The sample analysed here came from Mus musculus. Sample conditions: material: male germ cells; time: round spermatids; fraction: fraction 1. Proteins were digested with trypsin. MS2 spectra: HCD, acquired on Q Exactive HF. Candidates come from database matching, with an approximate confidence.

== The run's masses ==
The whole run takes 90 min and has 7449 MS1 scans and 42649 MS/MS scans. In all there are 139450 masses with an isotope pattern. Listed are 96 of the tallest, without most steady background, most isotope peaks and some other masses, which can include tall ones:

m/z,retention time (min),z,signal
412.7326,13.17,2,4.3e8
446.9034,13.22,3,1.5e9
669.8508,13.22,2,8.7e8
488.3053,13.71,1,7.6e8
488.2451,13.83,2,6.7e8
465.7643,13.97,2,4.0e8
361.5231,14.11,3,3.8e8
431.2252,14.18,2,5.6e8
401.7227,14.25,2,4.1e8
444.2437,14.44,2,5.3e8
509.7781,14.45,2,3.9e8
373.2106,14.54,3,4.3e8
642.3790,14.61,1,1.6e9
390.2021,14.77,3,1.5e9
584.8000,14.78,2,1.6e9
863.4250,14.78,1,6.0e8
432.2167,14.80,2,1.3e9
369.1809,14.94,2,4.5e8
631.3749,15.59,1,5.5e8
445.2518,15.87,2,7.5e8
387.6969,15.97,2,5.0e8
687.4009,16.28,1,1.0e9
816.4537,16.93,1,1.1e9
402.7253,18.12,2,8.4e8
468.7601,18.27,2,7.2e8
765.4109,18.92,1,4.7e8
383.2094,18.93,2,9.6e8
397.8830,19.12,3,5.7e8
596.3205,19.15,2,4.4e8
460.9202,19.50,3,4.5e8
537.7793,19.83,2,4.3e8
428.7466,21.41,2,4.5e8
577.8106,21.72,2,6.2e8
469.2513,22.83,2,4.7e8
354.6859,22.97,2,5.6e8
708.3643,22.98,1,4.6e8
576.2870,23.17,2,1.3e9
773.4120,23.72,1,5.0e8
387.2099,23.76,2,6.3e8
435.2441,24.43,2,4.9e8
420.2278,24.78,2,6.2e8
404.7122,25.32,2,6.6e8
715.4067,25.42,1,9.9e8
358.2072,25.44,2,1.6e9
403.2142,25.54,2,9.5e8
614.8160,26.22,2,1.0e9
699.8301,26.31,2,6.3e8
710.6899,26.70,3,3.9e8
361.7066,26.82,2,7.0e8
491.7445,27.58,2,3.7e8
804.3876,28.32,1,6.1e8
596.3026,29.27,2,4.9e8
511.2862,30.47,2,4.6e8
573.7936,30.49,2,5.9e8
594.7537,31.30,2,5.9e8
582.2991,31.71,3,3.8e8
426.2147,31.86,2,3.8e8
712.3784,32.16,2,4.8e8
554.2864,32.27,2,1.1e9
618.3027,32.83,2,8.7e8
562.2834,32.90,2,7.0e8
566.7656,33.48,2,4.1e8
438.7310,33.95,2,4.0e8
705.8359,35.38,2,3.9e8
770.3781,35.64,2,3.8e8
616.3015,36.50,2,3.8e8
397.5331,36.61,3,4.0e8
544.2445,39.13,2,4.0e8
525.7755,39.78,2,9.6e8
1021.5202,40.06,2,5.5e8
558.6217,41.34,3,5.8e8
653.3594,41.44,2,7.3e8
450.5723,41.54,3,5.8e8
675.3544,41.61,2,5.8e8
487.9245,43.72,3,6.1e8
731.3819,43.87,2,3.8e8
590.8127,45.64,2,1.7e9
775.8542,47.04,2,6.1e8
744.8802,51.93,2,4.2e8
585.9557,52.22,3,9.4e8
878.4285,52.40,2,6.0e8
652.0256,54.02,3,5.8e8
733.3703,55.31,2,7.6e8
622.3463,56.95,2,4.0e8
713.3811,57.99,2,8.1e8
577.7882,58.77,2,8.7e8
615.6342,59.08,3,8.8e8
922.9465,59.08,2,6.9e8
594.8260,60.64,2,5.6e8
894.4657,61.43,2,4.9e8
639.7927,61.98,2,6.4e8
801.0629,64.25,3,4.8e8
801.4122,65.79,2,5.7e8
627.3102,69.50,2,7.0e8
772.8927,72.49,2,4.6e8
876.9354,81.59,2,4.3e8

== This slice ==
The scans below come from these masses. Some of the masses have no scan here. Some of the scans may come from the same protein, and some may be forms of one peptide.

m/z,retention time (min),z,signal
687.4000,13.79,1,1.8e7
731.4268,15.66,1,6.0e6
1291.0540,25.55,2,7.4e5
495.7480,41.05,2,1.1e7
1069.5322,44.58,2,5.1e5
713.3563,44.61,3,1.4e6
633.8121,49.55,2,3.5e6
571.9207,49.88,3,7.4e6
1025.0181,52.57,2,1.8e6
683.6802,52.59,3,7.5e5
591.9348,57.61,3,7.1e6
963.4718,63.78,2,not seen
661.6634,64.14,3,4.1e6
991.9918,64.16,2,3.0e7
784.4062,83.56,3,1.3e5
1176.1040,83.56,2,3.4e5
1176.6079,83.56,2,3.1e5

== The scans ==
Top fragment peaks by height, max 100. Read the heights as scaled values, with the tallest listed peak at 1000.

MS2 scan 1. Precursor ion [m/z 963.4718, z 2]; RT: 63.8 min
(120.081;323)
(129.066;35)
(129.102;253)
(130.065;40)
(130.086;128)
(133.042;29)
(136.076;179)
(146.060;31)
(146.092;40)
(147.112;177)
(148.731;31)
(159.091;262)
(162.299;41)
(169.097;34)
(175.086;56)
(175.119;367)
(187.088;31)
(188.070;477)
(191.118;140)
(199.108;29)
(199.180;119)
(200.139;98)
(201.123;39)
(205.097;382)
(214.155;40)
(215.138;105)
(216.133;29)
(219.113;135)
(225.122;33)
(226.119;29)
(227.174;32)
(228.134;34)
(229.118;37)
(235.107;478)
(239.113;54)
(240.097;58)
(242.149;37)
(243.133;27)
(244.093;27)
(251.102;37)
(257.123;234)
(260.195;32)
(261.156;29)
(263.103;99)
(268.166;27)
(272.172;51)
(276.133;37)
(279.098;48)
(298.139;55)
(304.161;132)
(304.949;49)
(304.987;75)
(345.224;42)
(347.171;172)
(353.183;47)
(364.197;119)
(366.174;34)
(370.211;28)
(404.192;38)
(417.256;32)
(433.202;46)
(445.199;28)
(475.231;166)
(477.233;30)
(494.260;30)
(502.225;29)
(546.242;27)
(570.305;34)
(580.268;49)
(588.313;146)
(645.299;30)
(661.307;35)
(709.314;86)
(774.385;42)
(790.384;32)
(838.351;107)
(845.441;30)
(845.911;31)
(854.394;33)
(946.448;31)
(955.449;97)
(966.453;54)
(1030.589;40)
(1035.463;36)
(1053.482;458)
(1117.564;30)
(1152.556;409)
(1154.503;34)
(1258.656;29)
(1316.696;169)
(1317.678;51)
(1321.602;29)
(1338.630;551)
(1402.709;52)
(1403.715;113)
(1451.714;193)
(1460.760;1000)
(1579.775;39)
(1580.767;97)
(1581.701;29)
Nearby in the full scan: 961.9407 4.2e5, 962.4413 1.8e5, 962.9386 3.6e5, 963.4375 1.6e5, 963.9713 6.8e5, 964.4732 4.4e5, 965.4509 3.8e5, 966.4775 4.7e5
First choice: AFQQLWVSKEEFEER [near certain, 99%]
Annotation:
m/z 1338.630: y10
m/z 1053.482: y8
m/z 1152.556: y9
m/z 175.119: y1
m/z 120.081: imm(F)
m/z 159.091: imm(W)
m/z 1451.714: y11
m/z 347.171: b3
m/z 475.231: b4
m/z 588.313: b5
m/z 191.118: a2
m/z 219.113: b2
m/z 304.161: y2
m/z 838.351: y6
m/z 709.314: y5
m/z 966.453: y7
m/z 580.268: y4
m/z 433.202: y3
m/z 774.385: b6
m/z 1579.775: y12
m/z 404.192: internal FQQ
m/z 1035.463: y8-18
m/z 661.307: y10-17(2+)
m/z 570.305: b5-18
m/z 790.384: y12(2+)
m/z 845.911: y13-17(2+)
m/z 1321.602: y10-17
m/z 370.211: internal QQL

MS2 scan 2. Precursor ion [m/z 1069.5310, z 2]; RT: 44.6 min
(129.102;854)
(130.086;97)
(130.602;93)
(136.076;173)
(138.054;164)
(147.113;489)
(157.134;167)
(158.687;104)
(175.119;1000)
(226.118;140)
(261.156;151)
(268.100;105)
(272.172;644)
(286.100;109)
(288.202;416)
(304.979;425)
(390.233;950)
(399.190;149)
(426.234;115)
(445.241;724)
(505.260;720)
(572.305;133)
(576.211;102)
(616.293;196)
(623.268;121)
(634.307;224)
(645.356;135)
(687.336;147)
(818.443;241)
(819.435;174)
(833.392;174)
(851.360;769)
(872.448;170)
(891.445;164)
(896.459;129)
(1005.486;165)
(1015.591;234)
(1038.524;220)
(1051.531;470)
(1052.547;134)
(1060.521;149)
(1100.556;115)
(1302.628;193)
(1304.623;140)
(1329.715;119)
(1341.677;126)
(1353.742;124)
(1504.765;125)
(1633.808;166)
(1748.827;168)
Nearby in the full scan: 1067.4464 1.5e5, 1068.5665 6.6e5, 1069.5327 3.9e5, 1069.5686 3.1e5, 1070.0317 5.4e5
First choice: AIGSKDDGKLDFSAVEN[Deamidated]GSVK [very likely, 90%]
Annotation:
m/z 390.233: y4
m/z 129.102: y1-18
m/z 505.260: y5
m/z 147.113: y1
m/z 634.307: y6
m/z 1038.524: y10
m/z 616.293: y6-18
m/z 872.448: b9
m/z 1748.827: b17
m/z 157.134: a2
m/z 1633.808: b16
m/z 891.445: y9
m/z 1060.521: precursor-18(2+)
m/z 687.336: b7
m/z 572.305: b6
m/z 896.459: y17-18(2+)
m/z 1504.765: b15
m/z 1100.556: b11
m/z 130.086: y1-17

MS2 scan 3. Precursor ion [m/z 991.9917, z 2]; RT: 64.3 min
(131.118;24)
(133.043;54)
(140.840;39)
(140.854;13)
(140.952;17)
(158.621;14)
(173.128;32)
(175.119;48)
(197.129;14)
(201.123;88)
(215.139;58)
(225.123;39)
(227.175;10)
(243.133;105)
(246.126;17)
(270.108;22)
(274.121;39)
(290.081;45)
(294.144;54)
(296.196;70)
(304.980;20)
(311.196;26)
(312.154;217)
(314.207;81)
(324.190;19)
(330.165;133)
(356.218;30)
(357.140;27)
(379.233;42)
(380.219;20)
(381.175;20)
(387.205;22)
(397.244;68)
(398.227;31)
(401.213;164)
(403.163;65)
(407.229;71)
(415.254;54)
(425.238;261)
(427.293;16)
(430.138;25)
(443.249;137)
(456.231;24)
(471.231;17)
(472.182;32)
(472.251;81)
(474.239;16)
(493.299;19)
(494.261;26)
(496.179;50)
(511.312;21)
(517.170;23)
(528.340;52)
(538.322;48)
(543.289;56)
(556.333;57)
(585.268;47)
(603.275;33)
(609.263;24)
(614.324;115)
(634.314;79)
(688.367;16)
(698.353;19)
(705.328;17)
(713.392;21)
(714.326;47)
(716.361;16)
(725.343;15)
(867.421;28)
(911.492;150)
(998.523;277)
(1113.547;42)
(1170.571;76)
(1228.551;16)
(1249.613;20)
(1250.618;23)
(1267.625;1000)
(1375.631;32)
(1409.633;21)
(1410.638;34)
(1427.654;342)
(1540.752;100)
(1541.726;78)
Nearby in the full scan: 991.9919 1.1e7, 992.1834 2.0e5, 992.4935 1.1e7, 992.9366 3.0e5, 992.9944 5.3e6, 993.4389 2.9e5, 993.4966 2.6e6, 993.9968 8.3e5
First choice: ELSLLC[Carbamidomethyl]PGDSPTVAAAPER [near certain, 99%]
Annotation:
m/z 1267.625: y13
m/z 1427.654: y14
m/z 998.523: y10
m/z 425.238: b4-18
m/z 312.154: b3-18
m/z 401.213: y3
m/z 911.492: y9
m/z 443.249: b4
m/z 330.165: b3
m/z 614.324: y6
m/z 243.133: b2
m/z 1540.752: y15
m/z 201.123: internal LS
m/z 472.251: y4
m/z 314.207: internal LSL
m/z 634.314: y13(2+)
m/z 1170.571: y12
m/z 296.196: internal LSL-18
m/z 215.139: a2
m/z 556.333: b5
m/z 543.289: y5
m/z 415.254: a4
m/z 133.043: imm(C(cam))
m/z 528.340: a5
m/z 175.119: y1
m/z 538.322: b5-18
m/z 714.326: y14(2+)
m/z 1113.547: y11
m/z 274.121: internal LC[Carbamidomethyl]
m/z 225.123: b2-18
m/z 1410.638: y14-17
m/z 173.128: internal LS-28
m/z 357.140: internal PGDS
m/z 430.138: internal C[Carbamidomethyl]PGD
m/z 1250.618: y13-18+i
m/z 270.108: internal PGD
m/z 387.205: internal LLC[Carbamidomethyl]
m/z 1409.633: y14-18
m/z 713.392: y7
m/z 1249.613: y13-18
m/z 698.353: b6-18
m/z 705.328: y14-18(2+)
m/z 246.126: internal LC[Carbamidomethyl]-28
m/z 474.239: internal SLLC[Carbamidomethyl]
m/z 688.367: a6
m/z 716.361: b6
m/z 427.293: internal LSLL
m/z 227.175: internal LL

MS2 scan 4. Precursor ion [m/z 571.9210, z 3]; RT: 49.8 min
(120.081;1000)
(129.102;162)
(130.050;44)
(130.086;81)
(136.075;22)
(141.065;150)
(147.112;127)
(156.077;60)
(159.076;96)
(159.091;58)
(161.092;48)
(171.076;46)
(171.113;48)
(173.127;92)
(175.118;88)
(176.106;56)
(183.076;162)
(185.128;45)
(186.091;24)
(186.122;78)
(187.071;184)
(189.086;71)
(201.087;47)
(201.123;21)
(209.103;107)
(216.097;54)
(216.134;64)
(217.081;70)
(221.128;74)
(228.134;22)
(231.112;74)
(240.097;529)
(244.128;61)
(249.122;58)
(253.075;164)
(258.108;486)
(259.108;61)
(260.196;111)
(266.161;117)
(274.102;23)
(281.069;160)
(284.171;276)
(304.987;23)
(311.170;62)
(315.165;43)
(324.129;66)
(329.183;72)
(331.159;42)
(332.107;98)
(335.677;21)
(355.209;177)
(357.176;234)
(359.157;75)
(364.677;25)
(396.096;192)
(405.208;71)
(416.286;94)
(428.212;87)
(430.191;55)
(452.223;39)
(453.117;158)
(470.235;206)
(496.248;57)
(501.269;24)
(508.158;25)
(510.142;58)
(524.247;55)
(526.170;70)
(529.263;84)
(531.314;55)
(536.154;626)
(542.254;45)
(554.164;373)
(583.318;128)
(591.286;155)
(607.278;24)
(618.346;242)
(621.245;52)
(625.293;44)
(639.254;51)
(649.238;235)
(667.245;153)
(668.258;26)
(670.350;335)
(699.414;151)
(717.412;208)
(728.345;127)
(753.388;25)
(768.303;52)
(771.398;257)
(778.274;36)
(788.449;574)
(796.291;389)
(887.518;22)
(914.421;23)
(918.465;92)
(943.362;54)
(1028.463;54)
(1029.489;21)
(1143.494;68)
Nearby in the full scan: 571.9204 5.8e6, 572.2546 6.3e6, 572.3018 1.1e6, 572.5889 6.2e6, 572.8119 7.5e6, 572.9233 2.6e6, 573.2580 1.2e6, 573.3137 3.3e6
First choice: C[Pyro-carbamidomethyl]HDGTLEFTSIDAHK [likely, 75%]
Annotation:
m/z 120.081: imm(F)
m/z 536.154: b5-18
m/z 796.291: b7
m/z 554.164: b5
m/z 670.350: y6
m/z 284.171: y2
m/z 771.398: y7
m/z 649.238: b6-18
m/z 470.235: y4
m/z 396.096: b3
m/z 187.071: internal DA
m/z 355.209: y3
m/z 253.075: a2
m/z 129.102: y1-18
m/z 281.069: b2
m/z 453.117: b4
m/z 667.245: b6
m/z 141.065: internal GT-18
m/z 583.318: y5
m/z 147.112: y1
m/z 266.161: y2-18
m/z 209.103: internal AH
m/z 159.076: internal GT
m/z 173.127: internal SI-28
m/z 918.465: y8
m/z 130.086: y1-17
m/z 231.112: internal FT-18
m/z 221.128: internal FT-28
m/z 189.086: internal TS
m/z 526.170: a5
m/z 324.129: internal DAH
m/z 249.122: internal FT
m/z 943.362: b8
m/z 639.254: a6
m/z 161.092: internal TS-28
m/z 171.076: internal TS-18
m/z 452.223: y4-18
m/z 778.274: b7-18
m/z 753.388: y7-18
m/z 274.102: internal DGT
m/z 1029.489: y9-18
m/z 335.677: y6(2+)
m/z 201.123: internal SI

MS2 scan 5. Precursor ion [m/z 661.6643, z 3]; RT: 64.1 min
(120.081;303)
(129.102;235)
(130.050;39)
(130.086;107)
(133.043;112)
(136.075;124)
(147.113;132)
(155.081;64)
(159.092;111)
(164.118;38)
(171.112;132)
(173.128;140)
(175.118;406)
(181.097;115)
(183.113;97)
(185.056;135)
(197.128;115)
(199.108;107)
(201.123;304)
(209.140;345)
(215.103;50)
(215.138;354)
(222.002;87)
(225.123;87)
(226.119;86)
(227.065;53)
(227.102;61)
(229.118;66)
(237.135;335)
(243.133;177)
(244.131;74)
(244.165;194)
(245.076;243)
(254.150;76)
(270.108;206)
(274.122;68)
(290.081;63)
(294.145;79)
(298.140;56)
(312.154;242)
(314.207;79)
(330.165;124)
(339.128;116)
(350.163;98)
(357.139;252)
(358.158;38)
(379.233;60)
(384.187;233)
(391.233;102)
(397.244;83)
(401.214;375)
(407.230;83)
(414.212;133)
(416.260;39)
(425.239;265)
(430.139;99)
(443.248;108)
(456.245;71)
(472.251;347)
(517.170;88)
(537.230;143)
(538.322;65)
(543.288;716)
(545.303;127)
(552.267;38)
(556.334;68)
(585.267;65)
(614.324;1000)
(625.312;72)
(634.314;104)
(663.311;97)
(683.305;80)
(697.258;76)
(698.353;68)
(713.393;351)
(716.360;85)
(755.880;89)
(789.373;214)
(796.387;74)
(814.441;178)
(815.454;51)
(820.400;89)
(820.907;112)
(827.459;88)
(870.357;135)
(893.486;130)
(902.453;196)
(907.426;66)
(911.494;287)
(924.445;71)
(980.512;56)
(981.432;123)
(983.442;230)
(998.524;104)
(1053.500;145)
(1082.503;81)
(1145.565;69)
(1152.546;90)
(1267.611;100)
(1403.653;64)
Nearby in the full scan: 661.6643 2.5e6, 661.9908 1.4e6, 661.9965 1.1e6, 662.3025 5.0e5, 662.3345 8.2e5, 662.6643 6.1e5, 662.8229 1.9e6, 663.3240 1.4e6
Same neutral mass as scan 3, in a different charge state and at about the same time. Recurring here: scan 3's y4, y5, y6, y7, y9, y10, y13 and y13(2+).
First choice: ELSLLC[Carbamidomethyl]PGDSPTVAAAPER [near certain, 99%]
Annotation:
m/z 614.324: y6
m/z 543.288: y5
m/z 175.118: y1
m/z 401.214: y3
m/z 215.138: a2
m/z 713.393: y7
m/z 472.251: y4
m/z 201.123: internal LS
m/z 911.494: y9
m/z 425.239: b4-18
m/z 357.139: internal PGDS
m/z 312.154: b3-18
m/z 384.187: y3-17
m/z 270.108: internal PGD
m/z 814.441: y8
m/z 243.133: b2
m/z 173.128: internal LS-28
m/z 171.112: internal VA
m/z 893.486: y9-18
m/z 330.165: b3
m/z 181.097: internal PT-18
m/z 133.043: imm(C(cam))
m/z 443.248: b4
m/z 199.108: internal PT
m/z 634.314: y13(2+)
m/z 998.524: y10
m/z 1267.611: y13
m/z 430.139: internal C[Carbamidomethyl]PGD
m/z 183.113: internal LS-18
m/z 225.123: b2-18
m/z 716.360: b6
m/z 314.207: internal LSL
m/z 625.312: y13-18(2+)
m/z 456.245: y9(2+)
m/z 274.122: internal LC[Carbamidomethyl]
m/z 698.353: b6-18
m/z 556.334: b5
m/z 538.322: b5-18
m/z 155.081: internal PG
m/z 227.102: internal PE
m/z 298.140: internal APE
m/z 980.512: y10-18

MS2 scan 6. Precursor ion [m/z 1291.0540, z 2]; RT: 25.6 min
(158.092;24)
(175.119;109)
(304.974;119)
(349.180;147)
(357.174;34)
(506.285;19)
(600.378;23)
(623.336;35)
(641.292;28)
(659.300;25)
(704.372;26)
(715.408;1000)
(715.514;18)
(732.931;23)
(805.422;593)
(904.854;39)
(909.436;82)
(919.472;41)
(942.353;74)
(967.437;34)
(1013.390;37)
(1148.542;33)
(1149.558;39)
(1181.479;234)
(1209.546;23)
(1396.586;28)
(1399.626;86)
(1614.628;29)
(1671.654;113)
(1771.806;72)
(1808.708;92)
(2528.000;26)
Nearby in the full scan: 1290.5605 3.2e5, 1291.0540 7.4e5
First choice: SVESQGAIHGSMSQPAAGC[Carbamidomethyl]SSSDSSR with an M+1 precursor [very likely, 90%]
Annotation:
m/z 1181.479: y12
m/z 349.180: y3
m/z 1671.654: y17
m/z 175.119: y1
m/z 1808.708: y18
m/z 1399.626: b14
m/z 909.436: b9
m/z 942.353: y9
m/z 904.854: y18(2+)
m/z 1013.390: y10
m/z 1614.628: y16
m/z 1396.586: y14
m/z 641.292: b7-18
m/z 659.300: b7
m/z 158.092: y1-17

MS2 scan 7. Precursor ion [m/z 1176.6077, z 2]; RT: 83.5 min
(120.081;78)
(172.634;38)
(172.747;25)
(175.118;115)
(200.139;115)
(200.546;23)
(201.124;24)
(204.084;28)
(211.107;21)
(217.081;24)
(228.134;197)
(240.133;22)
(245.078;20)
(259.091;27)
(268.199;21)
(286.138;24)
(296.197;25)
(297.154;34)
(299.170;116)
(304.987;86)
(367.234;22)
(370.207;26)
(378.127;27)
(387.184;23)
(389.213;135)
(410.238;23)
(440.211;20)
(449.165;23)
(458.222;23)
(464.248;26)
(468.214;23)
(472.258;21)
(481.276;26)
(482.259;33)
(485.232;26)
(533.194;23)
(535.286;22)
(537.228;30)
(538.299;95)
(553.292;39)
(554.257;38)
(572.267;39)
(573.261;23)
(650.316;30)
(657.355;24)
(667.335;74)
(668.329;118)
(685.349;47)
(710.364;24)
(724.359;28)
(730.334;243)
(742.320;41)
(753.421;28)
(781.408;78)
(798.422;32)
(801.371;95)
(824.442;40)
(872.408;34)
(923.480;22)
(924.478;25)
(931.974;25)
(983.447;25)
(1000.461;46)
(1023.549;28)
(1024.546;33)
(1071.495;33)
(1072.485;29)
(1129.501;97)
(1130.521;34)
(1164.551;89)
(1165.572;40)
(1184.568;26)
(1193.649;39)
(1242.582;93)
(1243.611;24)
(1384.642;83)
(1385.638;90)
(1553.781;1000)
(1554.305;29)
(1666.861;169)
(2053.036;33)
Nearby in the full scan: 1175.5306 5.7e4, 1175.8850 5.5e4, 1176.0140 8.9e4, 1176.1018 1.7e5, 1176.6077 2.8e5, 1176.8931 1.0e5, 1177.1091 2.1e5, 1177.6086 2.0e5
First choice: NLAADSLLPTLLEQAAPEDVDR with an M+1 precursor [near certain, 99%]
Annotation:
m/z 1553.781: y14
m/z 730.334: y6
m/z 228.134: b2
m/z 1666.861: y15
m/z 389.213: y3
m/z 668.329: b7-17
m/z 299.170: b3
m/z 200.139: a2
m/z 175.118: y1
m/z 1129.501: y10
m/z 801.371: y7
m/z 1242.582: y11
m/z 781.408: b8-17
m/z 667.335: b7-18
m/z 685.349: b7
m/z 1000.461: y9
m/z 572.267: b6
m/z 554.257: b6-18
m/z 872.408: y8
m/z 2053.036: y19
m/z 485.232: b5
m/z 370.207: b4
m/z 983.447: y9-17
m/z 201.124: internal SL
m/z 657.355: a7
m/z 217.081: internal ED-28
m/z 387.184: internal ADSL
m/z 240.133: internal AAP
m/z 211.107: b2-17
m/z 245.078: internal ED

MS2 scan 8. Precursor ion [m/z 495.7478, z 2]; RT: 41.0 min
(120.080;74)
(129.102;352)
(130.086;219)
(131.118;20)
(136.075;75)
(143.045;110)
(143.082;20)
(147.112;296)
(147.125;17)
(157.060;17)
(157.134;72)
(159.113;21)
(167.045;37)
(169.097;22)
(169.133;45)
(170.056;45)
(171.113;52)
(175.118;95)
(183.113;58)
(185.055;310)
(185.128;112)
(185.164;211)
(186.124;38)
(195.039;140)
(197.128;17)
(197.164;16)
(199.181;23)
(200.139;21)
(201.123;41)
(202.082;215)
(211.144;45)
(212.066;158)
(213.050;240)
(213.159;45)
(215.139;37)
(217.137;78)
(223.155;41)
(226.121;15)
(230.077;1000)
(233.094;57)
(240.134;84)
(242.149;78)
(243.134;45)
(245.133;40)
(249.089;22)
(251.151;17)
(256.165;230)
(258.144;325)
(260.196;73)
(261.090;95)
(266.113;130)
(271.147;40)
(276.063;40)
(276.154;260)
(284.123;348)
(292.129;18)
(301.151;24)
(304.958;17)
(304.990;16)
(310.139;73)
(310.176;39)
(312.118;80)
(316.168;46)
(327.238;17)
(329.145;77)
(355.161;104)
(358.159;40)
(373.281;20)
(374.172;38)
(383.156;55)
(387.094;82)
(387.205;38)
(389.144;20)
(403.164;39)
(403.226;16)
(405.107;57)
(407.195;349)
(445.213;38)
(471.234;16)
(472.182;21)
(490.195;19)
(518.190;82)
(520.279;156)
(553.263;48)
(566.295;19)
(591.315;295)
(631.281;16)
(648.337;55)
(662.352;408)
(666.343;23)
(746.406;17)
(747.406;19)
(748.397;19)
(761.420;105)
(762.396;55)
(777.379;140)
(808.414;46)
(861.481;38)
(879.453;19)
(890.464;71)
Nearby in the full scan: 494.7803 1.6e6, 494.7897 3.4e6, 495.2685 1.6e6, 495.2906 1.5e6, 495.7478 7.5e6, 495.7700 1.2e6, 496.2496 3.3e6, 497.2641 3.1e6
First choice: DNVAALMEK [near certain, 99%]
Annotation:
m/z 230.077: b2
m/z 662.352: y6
m/z 129.102: y1-18
m/z 407.195: y3
m/z 258.144: y2-18
m/z 147.112: y1
m/z 591.315: y5
m/z 276.154: y2
m/z 213.050: b2-17
m/z 256.165: internal AAL
m/z 130.086: y1-17
m/z 202.082: a2
m/z 212.066: b2-18
m/z 520.279: y4
m/z 185.128: internal AL
m/z 761.420: y7
m/z 261.090: internal ME
m/z 312.118: b3-17
m/z 217.137: internal LM-28
m/z 242.149: internal VAA
m/z 329.145: b3
m/z 157.134: internal AL-28
m/z 233.094: internal ME-28
m/z 383.156: b4-17
m/z 171.113: internal VA
m/z 316.168: internal ALM
m/z 245.133: internal LM
m/z 445.213: internal ALME
m/z 374.172: internal LME
m/z 387.205: internal AALM
m/z 301.151: a3
m/z 143.082: internal AA
m/z 566.295: b6-18

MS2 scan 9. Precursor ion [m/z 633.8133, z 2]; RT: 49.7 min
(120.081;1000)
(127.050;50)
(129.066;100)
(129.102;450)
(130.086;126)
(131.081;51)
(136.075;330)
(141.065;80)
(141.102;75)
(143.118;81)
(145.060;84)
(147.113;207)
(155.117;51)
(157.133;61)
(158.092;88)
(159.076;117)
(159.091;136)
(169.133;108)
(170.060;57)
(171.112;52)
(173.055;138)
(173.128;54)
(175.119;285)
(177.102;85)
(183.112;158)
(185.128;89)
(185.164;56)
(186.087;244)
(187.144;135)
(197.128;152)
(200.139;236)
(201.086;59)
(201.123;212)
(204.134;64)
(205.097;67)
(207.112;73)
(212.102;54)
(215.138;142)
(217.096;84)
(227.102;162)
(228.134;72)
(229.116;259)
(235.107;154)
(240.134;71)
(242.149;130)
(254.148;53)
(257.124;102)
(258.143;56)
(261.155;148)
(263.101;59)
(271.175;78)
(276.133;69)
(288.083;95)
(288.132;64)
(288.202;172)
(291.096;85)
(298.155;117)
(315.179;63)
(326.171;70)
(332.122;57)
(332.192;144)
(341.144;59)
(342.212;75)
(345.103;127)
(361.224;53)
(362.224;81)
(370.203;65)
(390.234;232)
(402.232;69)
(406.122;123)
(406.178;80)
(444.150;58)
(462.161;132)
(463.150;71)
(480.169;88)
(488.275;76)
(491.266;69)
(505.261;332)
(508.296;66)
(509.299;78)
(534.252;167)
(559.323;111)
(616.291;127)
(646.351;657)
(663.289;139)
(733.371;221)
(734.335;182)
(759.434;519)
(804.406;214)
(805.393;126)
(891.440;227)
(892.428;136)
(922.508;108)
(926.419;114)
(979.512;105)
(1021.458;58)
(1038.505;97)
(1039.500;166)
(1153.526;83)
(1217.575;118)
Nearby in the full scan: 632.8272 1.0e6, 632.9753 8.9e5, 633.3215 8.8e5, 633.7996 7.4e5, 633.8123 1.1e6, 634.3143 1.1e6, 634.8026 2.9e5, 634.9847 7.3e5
Against scan 2, the neutral mass is about 871.44 Da lighter. The peaks in common include that scan's y1, y4, y5, y9 and y10. Moved by the same mass: that scan's b11 to 229.116 (b2 here).
First choice: LDFSAVEN[Deamidated]GSVK [near certain, 99%]
Annotation:
m/z 120.081: imm(F)
m/z 129.102: y1-18
m/z 505.261: y5
m/z 229.116: b2
m/z 390.234: y4
m/z 891.440: y9
m/z 733.371: y7
m/z 804.406: y8
m/z 201.123: a2
m/z 147.113: y1
m/z 534.252: b5
m/z 616.291: y6-18
m/z 130.086: y1-17
m/z 1038.505: y10
m/z 1153.526: y11
m/z 240.134: internal SAV-18
m/z 1021.458: b10
m/z 258.143: internal SAV

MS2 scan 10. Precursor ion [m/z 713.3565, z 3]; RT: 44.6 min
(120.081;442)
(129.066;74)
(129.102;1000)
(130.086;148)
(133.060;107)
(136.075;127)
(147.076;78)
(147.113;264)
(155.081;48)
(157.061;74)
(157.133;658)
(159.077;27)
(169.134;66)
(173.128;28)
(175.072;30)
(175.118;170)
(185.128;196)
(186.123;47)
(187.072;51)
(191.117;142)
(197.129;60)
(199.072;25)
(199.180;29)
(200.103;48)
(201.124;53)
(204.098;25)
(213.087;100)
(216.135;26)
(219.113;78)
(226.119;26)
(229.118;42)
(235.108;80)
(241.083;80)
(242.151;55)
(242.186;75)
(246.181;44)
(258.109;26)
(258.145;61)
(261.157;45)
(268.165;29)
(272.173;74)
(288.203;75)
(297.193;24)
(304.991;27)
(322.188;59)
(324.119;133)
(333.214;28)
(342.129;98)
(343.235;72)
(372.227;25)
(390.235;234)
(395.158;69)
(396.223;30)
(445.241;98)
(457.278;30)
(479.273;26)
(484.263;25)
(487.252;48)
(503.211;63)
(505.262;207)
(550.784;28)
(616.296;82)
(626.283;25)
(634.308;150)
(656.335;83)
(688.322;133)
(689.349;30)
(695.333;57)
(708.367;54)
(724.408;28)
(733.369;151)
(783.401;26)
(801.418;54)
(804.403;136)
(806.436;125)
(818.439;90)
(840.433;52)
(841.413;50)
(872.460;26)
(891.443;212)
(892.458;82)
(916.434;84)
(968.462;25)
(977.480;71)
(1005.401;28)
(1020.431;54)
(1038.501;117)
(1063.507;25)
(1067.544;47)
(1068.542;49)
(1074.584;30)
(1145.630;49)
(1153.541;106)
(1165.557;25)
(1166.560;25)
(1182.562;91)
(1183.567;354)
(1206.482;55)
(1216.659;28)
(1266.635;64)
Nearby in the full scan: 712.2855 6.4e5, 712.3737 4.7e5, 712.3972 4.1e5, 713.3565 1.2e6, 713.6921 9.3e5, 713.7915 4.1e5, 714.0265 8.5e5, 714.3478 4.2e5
The same neutral mass as scan 2, at another charge and at about the same time. Shared peaks include scan 2's b9, y1, y4, y5, y6, y9 and y10.
First choice: AIGSKDDGKLDFSAVEN[Deamidated]GSVK [near certain, 99%]
Annotation:
m/z 129.102: y1-18
m/z 157.133: a2
m/z 120.081: imm(F)
m/z 147.113: y1
m/z 390.235: y4
m/z 891.443: y9
m/z 505.262: y5
m/z 185.128: b2
m/z 733.369: y7
m/z 634.308: y6
m/z 130.086: y1-17
m/z 804.403: y8
m/z 1038.501: y10
m/z 1153.541: y11
m/z 616.296: y6-18
m/z 977.480: y19(2+)
m/z 1266.635: y12
m/z 258.145: internal IGS
m/z 242.151: b3
m/z 841.413: y16(2+)
m/z 487.252: y5-18
m/z 246.181: y2
m/z 689.349: y13-17(2+)
m/z 457.278: b5
m/z 333.214: y3
m/z 550.784: b11(2+)
m/z 872.460: b9
m/z 372.227: y4-18
m/z 968.462: y19-18(2+)
m/z 484.263: b10-18(2+)

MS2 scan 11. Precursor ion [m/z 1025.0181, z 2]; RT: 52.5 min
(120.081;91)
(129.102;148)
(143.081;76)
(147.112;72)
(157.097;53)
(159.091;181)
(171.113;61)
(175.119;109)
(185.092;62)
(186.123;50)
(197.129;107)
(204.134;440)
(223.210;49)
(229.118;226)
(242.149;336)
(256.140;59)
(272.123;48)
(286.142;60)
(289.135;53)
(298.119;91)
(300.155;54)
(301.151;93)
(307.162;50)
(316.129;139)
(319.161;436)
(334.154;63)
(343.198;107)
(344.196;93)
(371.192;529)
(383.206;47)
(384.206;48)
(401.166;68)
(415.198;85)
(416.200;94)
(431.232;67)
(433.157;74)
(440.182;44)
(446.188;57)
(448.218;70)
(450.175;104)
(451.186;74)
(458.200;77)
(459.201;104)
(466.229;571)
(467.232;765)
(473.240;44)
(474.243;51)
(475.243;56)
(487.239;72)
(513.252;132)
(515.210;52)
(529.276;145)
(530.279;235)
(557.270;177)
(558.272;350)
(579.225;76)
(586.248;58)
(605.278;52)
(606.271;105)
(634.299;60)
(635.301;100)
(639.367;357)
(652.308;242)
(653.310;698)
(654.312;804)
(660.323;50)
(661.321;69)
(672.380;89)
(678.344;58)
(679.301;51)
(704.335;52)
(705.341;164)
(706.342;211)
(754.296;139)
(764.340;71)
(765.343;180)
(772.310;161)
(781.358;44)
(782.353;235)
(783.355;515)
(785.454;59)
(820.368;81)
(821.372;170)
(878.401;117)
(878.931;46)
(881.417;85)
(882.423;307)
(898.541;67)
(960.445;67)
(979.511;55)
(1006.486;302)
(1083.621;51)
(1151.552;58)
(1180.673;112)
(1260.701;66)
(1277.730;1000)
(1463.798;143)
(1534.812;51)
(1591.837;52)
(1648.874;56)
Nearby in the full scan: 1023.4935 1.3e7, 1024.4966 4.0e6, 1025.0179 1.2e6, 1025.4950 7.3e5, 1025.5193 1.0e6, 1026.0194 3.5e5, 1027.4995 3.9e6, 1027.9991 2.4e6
First choice: SPTN[Deamidated]GGAGEPPGQLLLQQQR [near certain, 99%]
Annotation:
m/z 1277.730: y11
m/z 639.367: y11(2+)
m/z 772.310: b9
m/z 1463.798: y13
m/z 754.296: b9-18
m/z 1180.673: y10
m/z 175.119: y1
m/z 672.380: y5
m/z 401.166: b4
m/z 431.232: y3
m/z 898.541: y7
m/z 1260.701: y11-17
m/z 185.092: b2
m/z 286.142: b3
m/z 785.454: y6
m/z 586.248: b7
m/z 1648.874: y16
m/z 157.097: a2
m/z 1591.837: y15
m/z 515.210: b6
m/z 1083.621: y9
m/z 1534.812: y14
m/z 440.182: b5-18

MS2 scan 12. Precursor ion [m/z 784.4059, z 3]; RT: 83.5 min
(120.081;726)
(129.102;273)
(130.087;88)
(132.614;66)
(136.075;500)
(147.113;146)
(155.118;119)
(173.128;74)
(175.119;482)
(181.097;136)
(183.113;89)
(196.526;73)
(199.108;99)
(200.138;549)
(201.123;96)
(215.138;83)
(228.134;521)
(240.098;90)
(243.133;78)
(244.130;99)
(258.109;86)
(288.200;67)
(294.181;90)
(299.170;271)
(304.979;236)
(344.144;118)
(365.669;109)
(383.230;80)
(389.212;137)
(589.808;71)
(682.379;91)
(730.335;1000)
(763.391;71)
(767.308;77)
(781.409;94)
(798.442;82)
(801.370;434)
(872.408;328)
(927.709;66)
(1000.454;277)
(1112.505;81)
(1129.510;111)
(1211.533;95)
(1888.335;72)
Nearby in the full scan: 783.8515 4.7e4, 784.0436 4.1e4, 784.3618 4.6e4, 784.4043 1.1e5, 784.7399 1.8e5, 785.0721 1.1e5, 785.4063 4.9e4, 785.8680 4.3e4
First choice: NLAADSLLPTLLEQAAPEDVDR [very likely, 90%]
Annotation:
m/z 730.335: y6
m/z 200.138: a2
m/z 228.134: b2
m/z 175.119: y1
m/z 801.370: y7
m/z 872.408: y8
m/z 1000.454: y9
m/z 299.170: b3
m/z 389.212: y3
m/z 181.097: internal PT-18
m/z 344.144: internal EDV
m/z 1129.510: y10
m/z 365.669: y6(2+)
m/z 199.108: internal PT
m/z 201.123: internal SL
m/z 781.409: b8-17
m/z 682.379: internal PTLLEQ
m/z 240.098: internal EQ-18
m/z 183.113: internal SL-18
m/z 258.109: internal EQ
m/z 215.138: internal TL
m/z 798.442: b8
m/z 243.133: internal LE
m/z 173.128: internal SL-28

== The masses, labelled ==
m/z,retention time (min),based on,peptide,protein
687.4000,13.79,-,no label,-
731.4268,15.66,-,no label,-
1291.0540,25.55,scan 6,SVESQGAIHGSMSQPAAGC[Carbamidomethyl]SSSDSSR with an M+1 precursor,Vrk1
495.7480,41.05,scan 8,DNVAALMEK,Vrk1
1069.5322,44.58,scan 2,AIGSKDDGKLDFSAVEN[Deamidated]GSVK,Vrk1
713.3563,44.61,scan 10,AIGSKDDGKLDFSAVEN[Deamidated]GSVK,Vrk1
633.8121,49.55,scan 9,LDFSAVEN[Deamidated]GSVK,Vrk1
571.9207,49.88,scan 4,C[Pyro-carbamidomethyl]HDGTLEFTSIDAHK (uncertain),"Vrk1, if the peptide is right"
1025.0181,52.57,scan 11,SPTN[Deamidated]GGAGEPPGQLLLQQQR,Tpgs1
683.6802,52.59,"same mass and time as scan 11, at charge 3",SPTN[Deamidated]GGAGEPPGQLLLQQQR,Tpgs1
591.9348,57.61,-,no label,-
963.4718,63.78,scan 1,AFQQLWVSKEEFEER,Actl7b
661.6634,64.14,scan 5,ELSLLC[Carbamidomethyl]PGDSPTVAAAPER,Actl7b
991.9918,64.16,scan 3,ELSLLC[Carbamidomethyl]PGDSPTVAAAPER,Actl7b
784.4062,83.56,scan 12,NLAADSLLPTLLEQAAPEDVDR,Dock6
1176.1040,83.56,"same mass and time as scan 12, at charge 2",NLAADSLLPTLLEQAAPEDVDR,Dock6
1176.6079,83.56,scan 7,NLAADSLLPTLLEQAAPEDVDR with an M+1 precursor,Dock6

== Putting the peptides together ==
- Scans 1, 3 and 5: 2 peptides of Actin-like protein 7B (Actl7b, Q9QY83). These scans cover residues 361-379 and 395-409 of its 418 residues.
- Scans 2, 6, 8, 9 and 10: 4 peptides of Serine/threonine-protein kinase VRK1 (Vrk1, Q80X41). These scans cover residues 280-288, 330-350 and 388-413 of its 440 residues. Scan 4 may belong here too.